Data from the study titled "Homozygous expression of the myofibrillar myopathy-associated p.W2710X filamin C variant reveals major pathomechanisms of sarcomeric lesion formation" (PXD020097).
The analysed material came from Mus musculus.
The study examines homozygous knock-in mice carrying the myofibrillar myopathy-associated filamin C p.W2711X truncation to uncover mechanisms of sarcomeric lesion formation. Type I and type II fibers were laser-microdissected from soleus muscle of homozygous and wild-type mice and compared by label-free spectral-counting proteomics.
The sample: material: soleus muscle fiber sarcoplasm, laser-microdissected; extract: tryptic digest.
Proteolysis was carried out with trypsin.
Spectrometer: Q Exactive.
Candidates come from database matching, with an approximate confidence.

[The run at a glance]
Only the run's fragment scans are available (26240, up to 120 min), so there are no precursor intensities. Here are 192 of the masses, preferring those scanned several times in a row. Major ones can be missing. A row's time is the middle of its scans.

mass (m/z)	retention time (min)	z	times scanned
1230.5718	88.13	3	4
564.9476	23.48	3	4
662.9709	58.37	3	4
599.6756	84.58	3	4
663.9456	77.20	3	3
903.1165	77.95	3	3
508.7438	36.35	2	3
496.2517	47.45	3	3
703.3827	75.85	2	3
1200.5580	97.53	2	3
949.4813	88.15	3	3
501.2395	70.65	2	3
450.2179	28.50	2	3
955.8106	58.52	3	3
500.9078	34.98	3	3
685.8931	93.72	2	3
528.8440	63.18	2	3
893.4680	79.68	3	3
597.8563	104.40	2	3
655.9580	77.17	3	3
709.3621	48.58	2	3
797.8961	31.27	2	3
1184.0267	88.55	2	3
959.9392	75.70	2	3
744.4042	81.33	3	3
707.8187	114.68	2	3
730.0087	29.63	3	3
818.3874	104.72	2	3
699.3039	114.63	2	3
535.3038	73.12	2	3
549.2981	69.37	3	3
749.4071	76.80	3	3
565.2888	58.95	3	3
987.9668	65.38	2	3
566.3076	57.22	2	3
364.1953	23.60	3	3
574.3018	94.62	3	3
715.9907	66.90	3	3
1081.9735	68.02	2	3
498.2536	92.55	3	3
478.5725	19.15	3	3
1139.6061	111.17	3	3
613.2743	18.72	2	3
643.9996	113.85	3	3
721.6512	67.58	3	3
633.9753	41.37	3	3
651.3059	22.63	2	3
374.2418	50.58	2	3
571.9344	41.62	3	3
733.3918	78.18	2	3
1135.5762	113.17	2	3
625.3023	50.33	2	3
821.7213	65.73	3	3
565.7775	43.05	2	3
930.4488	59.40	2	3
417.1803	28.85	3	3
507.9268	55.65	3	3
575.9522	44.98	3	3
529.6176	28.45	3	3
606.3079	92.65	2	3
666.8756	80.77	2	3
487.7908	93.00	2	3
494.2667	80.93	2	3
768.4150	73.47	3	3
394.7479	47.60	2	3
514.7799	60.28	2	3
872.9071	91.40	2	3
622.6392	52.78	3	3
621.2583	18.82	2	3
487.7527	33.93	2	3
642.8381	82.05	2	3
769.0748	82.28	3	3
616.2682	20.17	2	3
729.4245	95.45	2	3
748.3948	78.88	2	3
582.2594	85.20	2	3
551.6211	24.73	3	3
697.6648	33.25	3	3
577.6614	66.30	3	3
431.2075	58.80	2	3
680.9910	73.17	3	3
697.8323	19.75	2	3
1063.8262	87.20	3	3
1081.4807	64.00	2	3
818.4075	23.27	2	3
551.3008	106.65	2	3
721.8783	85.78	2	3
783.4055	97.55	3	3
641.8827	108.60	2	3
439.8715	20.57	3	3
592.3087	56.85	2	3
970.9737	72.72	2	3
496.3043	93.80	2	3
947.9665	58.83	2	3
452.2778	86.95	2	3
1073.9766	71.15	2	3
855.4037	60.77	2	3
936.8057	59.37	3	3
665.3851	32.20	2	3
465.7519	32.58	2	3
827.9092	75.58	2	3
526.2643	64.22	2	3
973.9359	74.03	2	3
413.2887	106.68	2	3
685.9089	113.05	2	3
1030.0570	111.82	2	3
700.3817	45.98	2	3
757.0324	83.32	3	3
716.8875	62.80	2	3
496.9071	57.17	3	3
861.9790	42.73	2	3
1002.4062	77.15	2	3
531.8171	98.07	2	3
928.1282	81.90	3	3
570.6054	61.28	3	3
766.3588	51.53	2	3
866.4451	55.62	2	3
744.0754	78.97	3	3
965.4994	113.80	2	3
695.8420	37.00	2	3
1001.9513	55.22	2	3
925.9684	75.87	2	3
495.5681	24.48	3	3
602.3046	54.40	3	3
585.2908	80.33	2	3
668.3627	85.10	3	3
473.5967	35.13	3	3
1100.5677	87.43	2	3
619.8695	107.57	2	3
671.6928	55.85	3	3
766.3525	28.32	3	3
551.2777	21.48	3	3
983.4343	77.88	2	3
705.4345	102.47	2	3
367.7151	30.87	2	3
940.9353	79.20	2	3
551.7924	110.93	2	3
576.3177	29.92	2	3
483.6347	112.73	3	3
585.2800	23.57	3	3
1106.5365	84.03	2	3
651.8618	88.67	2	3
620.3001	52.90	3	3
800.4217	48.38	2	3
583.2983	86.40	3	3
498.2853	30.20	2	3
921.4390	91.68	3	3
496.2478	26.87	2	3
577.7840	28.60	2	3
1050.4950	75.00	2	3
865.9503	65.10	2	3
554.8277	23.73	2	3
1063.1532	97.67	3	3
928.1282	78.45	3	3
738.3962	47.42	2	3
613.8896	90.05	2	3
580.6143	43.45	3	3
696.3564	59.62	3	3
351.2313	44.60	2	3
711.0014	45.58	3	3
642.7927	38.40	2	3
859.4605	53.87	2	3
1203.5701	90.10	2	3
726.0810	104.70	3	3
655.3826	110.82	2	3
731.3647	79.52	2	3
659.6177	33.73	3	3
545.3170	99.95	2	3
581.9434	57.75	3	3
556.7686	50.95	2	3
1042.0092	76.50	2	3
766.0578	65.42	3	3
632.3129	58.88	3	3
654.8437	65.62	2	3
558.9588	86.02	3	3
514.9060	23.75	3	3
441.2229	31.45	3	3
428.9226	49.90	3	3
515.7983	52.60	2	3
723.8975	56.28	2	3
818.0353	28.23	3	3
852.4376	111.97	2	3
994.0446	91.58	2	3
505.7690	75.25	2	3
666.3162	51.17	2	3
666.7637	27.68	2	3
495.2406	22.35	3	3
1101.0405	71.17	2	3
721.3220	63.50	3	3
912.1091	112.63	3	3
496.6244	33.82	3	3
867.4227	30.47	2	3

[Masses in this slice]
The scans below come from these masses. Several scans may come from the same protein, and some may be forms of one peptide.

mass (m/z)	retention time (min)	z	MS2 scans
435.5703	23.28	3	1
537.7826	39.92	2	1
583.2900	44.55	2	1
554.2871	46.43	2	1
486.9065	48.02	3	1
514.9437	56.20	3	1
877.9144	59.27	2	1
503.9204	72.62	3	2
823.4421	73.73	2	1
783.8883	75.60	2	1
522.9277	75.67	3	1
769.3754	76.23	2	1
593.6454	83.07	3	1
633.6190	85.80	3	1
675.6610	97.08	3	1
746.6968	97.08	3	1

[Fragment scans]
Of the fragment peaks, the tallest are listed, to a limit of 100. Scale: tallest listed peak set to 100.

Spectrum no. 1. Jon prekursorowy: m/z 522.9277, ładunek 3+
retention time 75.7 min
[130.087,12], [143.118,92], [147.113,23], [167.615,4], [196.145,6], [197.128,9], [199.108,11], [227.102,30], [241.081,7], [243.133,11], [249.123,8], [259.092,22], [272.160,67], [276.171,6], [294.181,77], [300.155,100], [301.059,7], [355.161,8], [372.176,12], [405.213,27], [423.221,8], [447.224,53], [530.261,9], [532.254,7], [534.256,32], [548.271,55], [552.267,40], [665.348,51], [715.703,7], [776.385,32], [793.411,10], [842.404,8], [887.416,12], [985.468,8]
Peak labels: y1 at 147.11, y2 at 294.18, y3 at 423.22, y4 at 552.27, y5 at 665.35, y6 at 793.41, b2 at 300.16, b3 at 447.22, b4 at 548.27, y1-NH3 at 130.09, y2-H2O at 276.17, y3-H2O at 405.21, y4-H2O at 534.26, y6-NH3 at 776.39, b4-H2O at 530.26, a1 at 143.12, a2 at 272.16, int. TP at 199.11, int. PE at 227.10, int. EE-H2O at 241.08, int. IE at 243.13, int. FT at 249.12, int. EE at 259.09, int. PEQ at 355.16, int. IEE at 372.18
Matches: {"(cam)-IEFTPEQIEEFK": "likely, 75%", "none of these": "long shot, 25%"}
Protein: Myosin light chain 3 (Myl3, P09542), if the peptide is right

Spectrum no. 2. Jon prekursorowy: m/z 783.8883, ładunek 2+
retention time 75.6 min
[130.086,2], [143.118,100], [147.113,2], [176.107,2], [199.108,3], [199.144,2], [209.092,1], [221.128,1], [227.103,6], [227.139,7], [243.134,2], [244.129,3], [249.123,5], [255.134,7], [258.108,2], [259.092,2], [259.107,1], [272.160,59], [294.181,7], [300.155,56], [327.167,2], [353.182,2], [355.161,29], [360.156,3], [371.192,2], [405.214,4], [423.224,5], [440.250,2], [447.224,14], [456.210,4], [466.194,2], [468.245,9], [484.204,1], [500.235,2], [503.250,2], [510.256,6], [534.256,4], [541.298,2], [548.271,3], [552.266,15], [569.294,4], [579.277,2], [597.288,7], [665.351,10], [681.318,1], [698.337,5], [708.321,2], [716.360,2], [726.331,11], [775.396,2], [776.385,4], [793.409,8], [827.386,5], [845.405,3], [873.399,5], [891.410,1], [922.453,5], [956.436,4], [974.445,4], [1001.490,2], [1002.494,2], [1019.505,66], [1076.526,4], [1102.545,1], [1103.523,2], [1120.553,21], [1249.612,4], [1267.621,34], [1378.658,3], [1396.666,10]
Peak labels: y1 at 147.11, y2 at 294.18, y3 at 423.22, y4 at 552.27, y5 at 665.35, y6 at 793.41, y7 at 922.45, y8 at 1019.51, y8(2+) at 510.26, y9 at 1120.55, y10 at 1267.62, y11 at 1396.67, b2 at 300.16, b3 at 447.22, b4 at 548.27, y1-NH3 at 130.09, y3-H2O at 405.21, y4-H2O at 534.26, y6-H2O at 775.40, y6-NH3 at 776.39, y8-H2O at 1001.49, y9-H2O at 1102.55, y9-NH3 at 1103.52, y10-H2O at 1249.61, y11-H2O at 1378.66, a1 at 143.12, a2 at 272.16, int. TP at 199.11, int. PE-H2O at 209.09, int. FT-CO at 221.13, int. PE at 227.10, int. IE at 243.13, int. FT at 249.12, int. EQ at 258.11, int. EE at 259.09, int. EQI-H2O at 353.18, int. PEQ at 355.16, int. EQI at 371.19, int. TPEQ at 456.21, int. PEQI at 468.25, int. EQIE at 500.24, int. PEQIE at 597.29, int. PEQIEE at 726.33, y8-H2O 13C at 1002.49
Matches: {"(cam)-IEFTPEQIEEFK": "very likely, 85%", "none of these": "long shot, 15%"}
Protein: Myosin light chain 3 (Myl3, P09542)

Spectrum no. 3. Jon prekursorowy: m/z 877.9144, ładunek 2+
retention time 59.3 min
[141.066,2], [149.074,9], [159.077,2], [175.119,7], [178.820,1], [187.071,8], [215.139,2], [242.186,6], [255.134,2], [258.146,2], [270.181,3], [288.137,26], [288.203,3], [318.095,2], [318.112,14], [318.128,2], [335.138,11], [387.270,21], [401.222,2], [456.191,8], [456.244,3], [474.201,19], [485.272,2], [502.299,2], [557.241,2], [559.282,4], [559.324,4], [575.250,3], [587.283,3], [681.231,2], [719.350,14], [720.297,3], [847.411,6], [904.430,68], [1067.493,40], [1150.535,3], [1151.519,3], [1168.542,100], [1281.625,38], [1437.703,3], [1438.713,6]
Peak labels: y1 at 175.12, y2 at 288.20, y3 at 387.27, y4 at 502.30, y5 at 559.32, y6 at 719.35, y7 at 847.41, y8 at 904.43, y9 at 1067.49, y10 at 1168.54, y11 at 1281.63, y12 at 1437.70, b2 at 187.07, b3 at 318.11, b4 at 474.20, b5 at 587.28, y4-NH3 at 485.27, y10-H2O at 1150.54, y10-NH3 at 1151.52, b4-H2O at 456.19, a2 at 159.08, int. IT at 215.14, int. K(fo)I-CO at 242.19, int. K(fo)I at 270.18, int. MK(fo) at 288.14, int. MK(fo)I at 401.22
Matches: {"GEMK(fo)ITYGQC(cam)GDVLR": "very likely, 90%"}
Protein: Myosin light chain 3 (Myl3, P09542) (or a close relative)

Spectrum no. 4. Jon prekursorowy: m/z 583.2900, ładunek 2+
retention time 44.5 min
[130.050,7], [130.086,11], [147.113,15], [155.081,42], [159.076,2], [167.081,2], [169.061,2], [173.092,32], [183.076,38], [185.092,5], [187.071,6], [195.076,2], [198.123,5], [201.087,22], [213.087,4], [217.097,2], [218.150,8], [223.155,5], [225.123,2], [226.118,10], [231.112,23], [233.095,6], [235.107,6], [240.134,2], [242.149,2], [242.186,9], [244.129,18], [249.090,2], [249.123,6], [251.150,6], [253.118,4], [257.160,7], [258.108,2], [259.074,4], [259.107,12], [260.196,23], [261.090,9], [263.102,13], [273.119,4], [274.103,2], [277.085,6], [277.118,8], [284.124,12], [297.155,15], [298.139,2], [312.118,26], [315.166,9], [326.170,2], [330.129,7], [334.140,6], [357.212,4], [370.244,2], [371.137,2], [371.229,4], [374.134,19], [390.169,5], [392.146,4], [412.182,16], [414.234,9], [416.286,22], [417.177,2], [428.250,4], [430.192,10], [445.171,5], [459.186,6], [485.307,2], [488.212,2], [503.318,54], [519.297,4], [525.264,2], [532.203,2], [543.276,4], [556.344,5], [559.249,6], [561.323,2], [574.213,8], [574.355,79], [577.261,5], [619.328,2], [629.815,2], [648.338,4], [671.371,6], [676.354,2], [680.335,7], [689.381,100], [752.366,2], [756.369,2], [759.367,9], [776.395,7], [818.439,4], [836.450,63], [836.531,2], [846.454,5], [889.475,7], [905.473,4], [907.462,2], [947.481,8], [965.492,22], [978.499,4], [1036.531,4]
Peak labels: y1 at 147.11, y2 at 260.20, y3 at 416.29, y4 at 503.32, y5 at 574.36, y6 at 689.38, y7 at 836.45, y8 at 965.49, y9 at 1036.53, b2 at 201.09, b3 at 330.13, y1-NH3 at 130.09, y2-H2O at 242.19, y4-H2O at 485.31, y5-H2O at 556.34, y6-H2O at 671.37, y7-H2O at 818.44, y8-H2O at 947.48, b2-H2O at 183.08, b3-H2O at 312.12, b4-H2O at 459.19, b5-H2O at 574.21, a2 at 173.09, int. AS at 159.08, int. DA at 187.07, int. SK(fo)-H2O at 226.12, int. FD-CO at 235.11, int. SK(fo) at 244.13, int. EF-CO at 249.12, int. EF-H2O at 259.11, int. FD at 263.10, int. DAS at 274.10, int. EF at 277.12, int. ASK(fo)-H2O at 297.16, int. ASK(fo) at 315.17, int. FDA at 334.14, int. SK(fo)I at 357.21, int. EFD-H2O at 374.13, int. EFD at 392.15, int. ASK(fo)I at 428.25, int. DASK(fo) at 430.19
Matches: {"EAEFDASK(fo)IK": "very likely, 90%"}
Protein: Myosin light chain 3 (Myl3, P09542)

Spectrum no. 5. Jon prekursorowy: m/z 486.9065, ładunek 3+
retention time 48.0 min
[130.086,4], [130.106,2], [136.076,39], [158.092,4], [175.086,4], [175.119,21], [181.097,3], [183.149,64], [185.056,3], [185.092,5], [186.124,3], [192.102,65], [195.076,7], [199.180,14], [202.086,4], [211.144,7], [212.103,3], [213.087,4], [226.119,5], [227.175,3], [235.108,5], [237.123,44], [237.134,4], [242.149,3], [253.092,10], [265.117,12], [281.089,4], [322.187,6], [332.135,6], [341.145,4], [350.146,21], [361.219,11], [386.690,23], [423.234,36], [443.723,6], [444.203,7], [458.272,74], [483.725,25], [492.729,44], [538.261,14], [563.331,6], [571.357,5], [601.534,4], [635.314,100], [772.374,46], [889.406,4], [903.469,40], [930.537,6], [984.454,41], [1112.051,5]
Peak labels: y1 at 175.12, y3 at 423.23, y4 at 538.26, y5 at 635.31, y6 at 772.37, y6(2+) at 386.69, y7(2+) at 444.20, y8 at 984.45, y8(2+) at 492.73, b2 at 265.12, y1-NH3 at 158.09, y8-H2O(2+) at 483.73, a2 at 237.12, int. PI-CO at 183.15, int. PD-CO at 185.09, int. PI at 211.14, int. PD at 213.09, int. DH at 253.09, int. PDH at 350.15, imm. Y at 136.08
Matches: {"YTPIPDHPDFTR": "near certain, 99%"}
Protein: Nebulin-related-anchoring protein (Nrap, Q80XB4)
Probable co-eluting peptide: DDNGKPYVLPSVR (3+), giving y3 at 361.22, y4 at 458.27, y5 at 571.36, b8 at 889.41, y8 at 930.54

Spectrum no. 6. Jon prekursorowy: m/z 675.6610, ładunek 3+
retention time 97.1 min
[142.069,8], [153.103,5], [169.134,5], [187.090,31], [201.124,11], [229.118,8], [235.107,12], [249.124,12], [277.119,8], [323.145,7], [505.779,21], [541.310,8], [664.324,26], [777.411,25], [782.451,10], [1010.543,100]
Peak labels: y4 at 541.31, y6 at 782.45, y8 at 1010.54, y8(2+) at 505.78, int. IS at 201.12, int. TF at 249.12, int. FE at 277.12, int. QH(cam) at 323.15, int. PMLQH(cam) at 664.32, int. PMLQH(cam)I at 777.41
Matches: {"MMDFETFLPMLQH(cam)ISK": "long shot, 35%", "none of these": "likely, 65%"}
Protein: Myosin light chain 3 (Myl3, P09542), if the peptide is right

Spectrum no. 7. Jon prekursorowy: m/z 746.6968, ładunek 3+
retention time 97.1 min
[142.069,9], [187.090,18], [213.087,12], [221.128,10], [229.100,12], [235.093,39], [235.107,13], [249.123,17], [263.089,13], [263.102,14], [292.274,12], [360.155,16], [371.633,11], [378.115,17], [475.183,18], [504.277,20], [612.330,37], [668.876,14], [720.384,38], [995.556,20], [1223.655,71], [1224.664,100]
Peak labels: y4 at 504.28, y8 at 995.56, y10 at 1223.66, y10(2+) at 612.33, y11(2+) at 668.88, b2 at 263.09, b3 at 378.12, a2 at 235.09, int. TF-CO at 221.13, int. PM at 229.10, int. DF-CO at 235.11, int. TF at 249.12, int. DF at 263.10, int. PMLQHI at 720.38, y10 13C at 1224.66
Matches: {"MMDFETFLPMLQHISK(fo)NK": "long shot, 35%", "none of these": "likely, 65%"}
Protein: Myosin light chain 3 (Myl3, P09542), if the peptide is right

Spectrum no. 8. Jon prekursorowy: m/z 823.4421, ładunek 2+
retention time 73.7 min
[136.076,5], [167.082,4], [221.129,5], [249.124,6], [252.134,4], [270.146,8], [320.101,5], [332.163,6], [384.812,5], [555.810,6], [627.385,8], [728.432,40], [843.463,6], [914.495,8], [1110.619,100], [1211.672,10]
Peak labels: y5 at 627.39, y6 at 728.43, y7 at 843.46, y8 at 914.50, y10 at 1110.62, y10(2+) at 555.81, y11 at 1211.67, b3-H2O at 270.15, int. TF-CO at 221.13, int. TF at 249.12
Matches: {"VSTFTPVADTPELLR": "very likely, 90%"}
Protein: Nebulin-related-anchoring protein (Nrap, Q80XB4)

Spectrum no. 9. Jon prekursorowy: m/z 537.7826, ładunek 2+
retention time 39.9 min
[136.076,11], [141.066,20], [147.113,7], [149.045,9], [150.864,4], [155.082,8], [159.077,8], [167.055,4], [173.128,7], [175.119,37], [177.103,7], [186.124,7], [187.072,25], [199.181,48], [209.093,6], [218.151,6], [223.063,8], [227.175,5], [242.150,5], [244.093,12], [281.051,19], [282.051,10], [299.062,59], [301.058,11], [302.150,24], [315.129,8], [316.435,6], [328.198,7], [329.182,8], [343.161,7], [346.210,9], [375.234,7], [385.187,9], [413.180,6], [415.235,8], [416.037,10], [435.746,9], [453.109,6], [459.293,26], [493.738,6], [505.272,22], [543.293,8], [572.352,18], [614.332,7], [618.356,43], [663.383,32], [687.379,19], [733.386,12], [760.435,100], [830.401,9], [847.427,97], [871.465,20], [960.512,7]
Peak labels: y1 at 147.11, y2 at 218.15, y3 at 346.21, y4 at 459.29, y6 at 663.38, y7 at 760.44, b2 at 187.07, b3 at 315.13, y3-H2O at 328.20, y3-NH3 at 329.18, y8-NH3 at 871.47, a2 at 159.08, int. PGF at 302.15, int. PGFL at 415.24, int. PGFLQ at 543.29, int. PGFLQA at 614.33
Matches: {"ADQPGFLQAK": "near certain, 99%"}
Protein: Nebulin-related-anchoring protein (Nrap, Q80XB4)
Probable co-eluting peptide: LINDLTTQR (2+), giving y1 at 175.12, b2 at 227.18, y4 at 505.27, y5 at 618.36, y6 at 733.39, y7 at 847.43, y8 at 960.51

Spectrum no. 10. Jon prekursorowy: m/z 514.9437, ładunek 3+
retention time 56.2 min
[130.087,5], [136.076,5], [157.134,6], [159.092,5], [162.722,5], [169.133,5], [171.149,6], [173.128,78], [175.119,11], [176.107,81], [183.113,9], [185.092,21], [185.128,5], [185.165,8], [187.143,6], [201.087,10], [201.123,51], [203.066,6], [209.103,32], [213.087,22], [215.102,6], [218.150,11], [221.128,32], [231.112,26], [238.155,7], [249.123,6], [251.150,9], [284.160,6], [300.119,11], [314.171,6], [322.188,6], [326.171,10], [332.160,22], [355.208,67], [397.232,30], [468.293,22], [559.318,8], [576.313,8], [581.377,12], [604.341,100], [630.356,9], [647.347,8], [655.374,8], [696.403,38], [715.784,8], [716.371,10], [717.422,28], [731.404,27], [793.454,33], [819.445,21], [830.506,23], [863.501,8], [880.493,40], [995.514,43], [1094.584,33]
Peak labels: y2 at 218.15, y3 at 355.21, y4 at 468.29, y5 at 581.38, y6 at 696.40, y7 at 793.45, y7(2+) at 397.23, y8 at 880.49, y9 at 995.51, y10 at 1094.58, b2 at 249.12, y1-NH3 at 130.09, y2-NH3 at 201.12, b2-H2O at 231.11, b3-H2O at 332.16, a2 at 221.13, int. SP at 185.09, int. DS at 203.07, int. HA at 209.10, int. PD at 213.09, int. VD at 215.10, int. IH at 251.15, int. DSP at 300.12, int. VVD at 314.17, int. IHA at 322.19, int. PDL at 326.17, int. PDLIH at 576.31, int. PDLIHA at 647.35
Matches: {"FTTVVDSPDLIHAK": "near certain, 99%"}
Protein: Nebulin-related-anchoring protein (Nrap, Q80XB4)

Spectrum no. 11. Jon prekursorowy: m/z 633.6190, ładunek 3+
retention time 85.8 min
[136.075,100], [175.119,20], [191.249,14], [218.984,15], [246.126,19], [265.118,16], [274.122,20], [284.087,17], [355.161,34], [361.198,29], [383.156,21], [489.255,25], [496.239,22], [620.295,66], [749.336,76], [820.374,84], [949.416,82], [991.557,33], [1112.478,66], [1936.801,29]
Peak labels: y1 at 175.12, y2 at 361.20, y3 at 489.26, y4 at 620.30, y5 at 749.34, y6 at 820.37, y7 at 949.42, y8 at 1112.48, b3-H2O at 284.09, b4-H2O at 383.16, b5-H2O at 496.24, int. LC(cam)-CO at 246.13, int. LC(cam) at 274.12, imm. Y at 136.08
Matches: {"EGDVLC(cam)IYEAEMQWR": "near certain, 99%"}
Protein: NADH dehydrogenase [ubiquinone] 1 beta subcomplex subunit 10 (Ndufb10, Q9DCS9)

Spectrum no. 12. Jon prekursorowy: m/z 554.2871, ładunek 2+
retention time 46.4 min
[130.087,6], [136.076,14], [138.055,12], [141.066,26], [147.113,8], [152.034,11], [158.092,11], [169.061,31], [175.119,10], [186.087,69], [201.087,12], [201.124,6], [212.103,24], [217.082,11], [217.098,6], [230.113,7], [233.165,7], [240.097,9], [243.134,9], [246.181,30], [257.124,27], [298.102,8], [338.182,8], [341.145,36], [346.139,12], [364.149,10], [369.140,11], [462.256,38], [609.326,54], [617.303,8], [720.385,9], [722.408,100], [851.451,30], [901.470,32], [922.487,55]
Peak labels: y1 at 147.11, y2 at 246.18, y4 at 462.26, y5 at 609.33, y6 at 722.41, y7 at 851.45, y8 at 922.49, b2 at 186.09, b3 at 257.12, y1-NH3 at 130.09, b2-NH3 at 169.06, b3-NH3 at 240.10, b4-NH3 at 369.14, a2 at 158.09, int. AE at 201.09, int. SE at 217.08, int. EL at 243.13, int. FSE-H2O at 346.14, int. FSE at 364.15
Matches: {"ANAELFSEVK": "near certain, 99%"}
Protein: Nebulin-related-anchoring protein (Nrap, Q80XB4)

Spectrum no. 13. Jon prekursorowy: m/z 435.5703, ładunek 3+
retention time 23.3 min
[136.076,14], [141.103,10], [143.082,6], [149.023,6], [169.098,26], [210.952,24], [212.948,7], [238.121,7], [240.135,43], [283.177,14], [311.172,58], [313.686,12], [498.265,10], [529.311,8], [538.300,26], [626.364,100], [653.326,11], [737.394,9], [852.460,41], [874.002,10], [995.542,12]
Peak labels: y4 at 529.31, y5 at 626.36, y5(2+) at 313.69, y7 at 852.46, b2 at 143.08, b3 at 240.14, b4 at 311.17, y6-H2O at 737.39, a4 at 283.18, int. AP-CO at 141.10, int. AP at 169.10
Matches: {"AAPAAAPEPERPK": "near certain, 99%"}
Protein: Myosin light chain 3 (Myl3, P09542)

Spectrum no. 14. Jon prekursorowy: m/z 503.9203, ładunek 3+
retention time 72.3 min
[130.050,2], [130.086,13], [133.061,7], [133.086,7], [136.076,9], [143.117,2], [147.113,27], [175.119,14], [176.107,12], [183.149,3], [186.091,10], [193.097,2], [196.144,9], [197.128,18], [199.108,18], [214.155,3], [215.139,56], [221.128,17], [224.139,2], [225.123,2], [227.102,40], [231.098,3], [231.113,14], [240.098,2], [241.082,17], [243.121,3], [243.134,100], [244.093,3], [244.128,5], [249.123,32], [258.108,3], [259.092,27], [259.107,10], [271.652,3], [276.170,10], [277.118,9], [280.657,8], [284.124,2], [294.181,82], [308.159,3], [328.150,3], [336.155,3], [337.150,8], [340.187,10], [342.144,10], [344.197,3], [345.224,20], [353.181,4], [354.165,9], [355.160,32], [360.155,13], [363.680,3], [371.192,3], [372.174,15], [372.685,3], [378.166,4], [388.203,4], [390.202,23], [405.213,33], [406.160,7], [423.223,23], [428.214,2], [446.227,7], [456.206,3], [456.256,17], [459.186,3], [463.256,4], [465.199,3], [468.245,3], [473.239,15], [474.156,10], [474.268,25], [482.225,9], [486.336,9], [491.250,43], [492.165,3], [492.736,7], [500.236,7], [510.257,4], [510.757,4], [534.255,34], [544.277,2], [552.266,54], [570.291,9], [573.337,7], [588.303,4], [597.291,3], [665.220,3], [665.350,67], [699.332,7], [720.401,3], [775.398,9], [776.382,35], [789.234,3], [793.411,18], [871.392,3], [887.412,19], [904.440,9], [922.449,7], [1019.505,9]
Against scan 2, this peptide measures about 57.02 Da lighter. The peaks in common include that scan's y2, y3, y4, y5, y6, y7, y8 and y8(2+). Shifted by that mass: that scan's b2 to 243.13, b3 to 390.20, b4 to 491.25.
Peak labels: y1 at 147.11, y2 at 294.18, y3 at 423.22, y4 at 552.27, y5 at 665.35, y6 at 793.41, y7 at 922.45, y8 at 1019.51, y8(2+) at 510.26, b2 at 243.13, b3 at 390.20, b4 at 491.25, b5 at 588.30, y1-NH3 at 130.09, y2-H2O at 276.17, y3-H2O at 405.21, y4-H2O at 534.26, y6-H2O at 775.40, y6-NH3 at 776.38, y6-H2O(2+) at 388.20, y7-H2O at 904.44, b2-H2O at 225.12, b4-H2O at 473.24, b5-H2O at 570.29, b6-H2O at 699.33, a2 at 215.14, a4 at 463.26, int. TP at 199.11, int. FT-CO at 221.13, int. PE at 227.10, int. EE-CO at 231.10, int. FT-H2O at 231.11, int. EQ-H2O at 240.10, int. EE-H2O at 241.08, int. FT at 249.12, int. EQ at 258.11, int. EE at 259.09, int. EF-H2O at 259.11, int. EF at 277.12, int. TPE at 328.15, int. PEQ-H2O at 337.15, int. EQI-H2O at 353.18, int. IEE-H2O at 354.17, int. PEQ at 355.16, int. EFT-H2O at 360.16, int. EQI at 371.19, int. IEE at 372.17, int. EFT at 378.17, int. EEF at 406.16, int. TPEQ at 456.21, int. PEQI at 468.25, int. EQIE at 500.24, int. PEQIE at 597.29, y8(2+) 13C at 510.76
Matches: {"IEFTPEQIEEFK": "near certain, 99%"}
Protein: Myosin light chain 3 (Myl3, P09542)

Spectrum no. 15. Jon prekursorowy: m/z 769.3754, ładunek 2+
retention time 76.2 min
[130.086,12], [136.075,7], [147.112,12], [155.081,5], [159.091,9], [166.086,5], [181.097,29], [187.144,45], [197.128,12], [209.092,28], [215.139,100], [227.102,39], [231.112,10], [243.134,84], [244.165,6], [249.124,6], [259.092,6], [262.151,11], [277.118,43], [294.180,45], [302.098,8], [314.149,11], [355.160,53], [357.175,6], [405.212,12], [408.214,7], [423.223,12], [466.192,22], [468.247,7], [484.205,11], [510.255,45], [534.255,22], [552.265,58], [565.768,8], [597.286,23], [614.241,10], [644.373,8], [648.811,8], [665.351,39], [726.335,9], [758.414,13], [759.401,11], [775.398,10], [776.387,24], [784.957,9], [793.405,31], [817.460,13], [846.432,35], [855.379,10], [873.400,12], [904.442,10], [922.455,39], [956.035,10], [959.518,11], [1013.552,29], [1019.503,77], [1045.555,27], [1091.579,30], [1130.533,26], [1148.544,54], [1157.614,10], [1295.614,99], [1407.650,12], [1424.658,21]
Relative to scan 14, this peptide measures about 28.00 Da heavier. Shared peaks include that scan's y2, y3, y4, y5, y6, y7, y8 and y8(2+).
Peak labels: y1 at 147.11, y2 at 294.18, y3 at 423.22, y4 at 552.27, y5 at 665.35, y6 at 793.41, y7 at 922.46, y8 at 1019.50, y8(2+) at 510.26, y9 at 1148.54, y10 at 1295.61, y11 at 1424.66, b2 at 243.13, b7 at 873.40, y1-NH3 at 130.09, y3-H2O at 405.21, y4-H2O at 534.26, y6-H2O at 775.40, y6-NH3 at 776.39, y7-H2O at 904.44, y9-H2O at 1130.53, y9-H2O(2+) at 565.77, b7-H2O at 855.38, a2 at 215.14, int. T(fo)P-H2O at 209.09, int. T(fo)P at 227.10, int. EF-CO at 249.12, int. EE at 259.09, int. EF at 277.12, int. PEQ at 355.16, int. PEQI at 468.25, int. T(fo)PEQ at 484.21, int. PEQIE at 597.29
Matches: {"IEFT(fo)PEQIEEFK": "very likely, 90%"}
Protein: Myosin light chain 3 (Myl3, P09542)

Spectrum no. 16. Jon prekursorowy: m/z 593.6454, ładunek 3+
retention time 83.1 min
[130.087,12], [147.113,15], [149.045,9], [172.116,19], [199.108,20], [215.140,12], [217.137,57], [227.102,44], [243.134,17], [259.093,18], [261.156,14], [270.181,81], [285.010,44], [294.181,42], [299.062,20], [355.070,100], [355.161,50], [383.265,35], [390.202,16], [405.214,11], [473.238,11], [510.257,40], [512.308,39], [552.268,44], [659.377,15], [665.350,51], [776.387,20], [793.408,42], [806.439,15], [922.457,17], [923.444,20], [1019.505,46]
Compared with scan 15, the neutral mass is about 241.18 Da heavier. The peaks in common include scan 15's y1, y2, y4, y5, y6, y7, y8 and y8(2+).
Peak labels: y1 at 147.11, y2 at 294.18, y4 at 552.27, y5 at 665.35, y6 at 793.41, y7 at 922.46, y8 at 1019.51, y8(2+) at 510.26, b2 at 270.18, b3 at 383.27, b4 at 512.31, b5 at 659.38, y1-NH3 at 130.09, y3-H2O at 405.21, y6-NH3 at 776.39, int. TP at 199.11, int. IE-CO at 215.14, int. PE at 227.10, int. IE at 243.13, int. EE at 259.09, int. PEQ at 355.16, int. IEF at 390.20
Matches: {"(fo)-IKIEFTPEQIEEFK": "toss-up, 55%", "IK(fo)IEFTPEQIEEFK": "long shot, 30%"}
These differ only in where the modification sits.
Protein: Myosin light chain 3 (Myl3, P09542)

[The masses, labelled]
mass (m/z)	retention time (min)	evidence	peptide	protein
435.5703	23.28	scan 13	AAPAAAPEPERPK	Myl3
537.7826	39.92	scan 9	ADQPGFLQAK	Nrap
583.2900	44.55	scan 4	EAEFDASK(fo)IK	Myl3
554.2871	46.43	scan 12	ANAELFSEVK	Nrap
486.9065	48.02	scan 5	YTPIPDHPDFTR	Nrap
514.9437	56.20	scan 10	FTTVVDSPDLIHAK	Nrap
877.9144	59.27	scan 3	GEMK(fo)ITYGQC(cam)GDVLR	Myl3 (or a close relative)
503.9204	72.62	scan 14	IEFTPEQIEEFK	Myl3
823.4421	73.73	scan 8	VSTFTPVADTPELLR	Nrap
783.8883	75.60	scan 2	(cam)-IEFTPEQIEEFK	Myl3
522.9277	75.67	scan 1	(cam)-IEFTPEQIEEFK (uncertain)	Myl3, if the peptide is right
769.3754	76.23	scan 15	IEFT(fo)PEQIEEFK	Myl3
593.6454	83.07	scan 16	(fo)-IKIEFTPEQIEEFK (site uncertain)	Myl3
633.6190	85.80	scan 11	EGDVLC(cam)IYEAEMQWR	Ndufb10
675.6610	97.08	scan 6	MMDFETFLPMLQH(cam)ISK (only a guess)	Myl3, if the peptide is right
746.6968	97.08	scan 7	MMDFETFLPMLQHISK(fo)NK (only a guess)	Myl3, if the peptide is right

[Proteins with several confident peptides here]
- Scans 2, 3, 4, 13, 14, 15 and 16: 5 peptides of Myosin light chain 3 (Myl3, P09542). These scans cover residues 30-64 and 76-90 of its 204 residues. 1 of the peptides could also come from a close relative. Scans 1, 6 and 7 may belong here too.
- Scans 5, 8, 9, 10 and 12: 5 peptides of Nebulin-related-anchoring protein (Nrap, Q80XB4). These scans cover residues 199-213, 534-543, 1453-1466, 1488-1499 and 1601-1610 of its 1728 residues.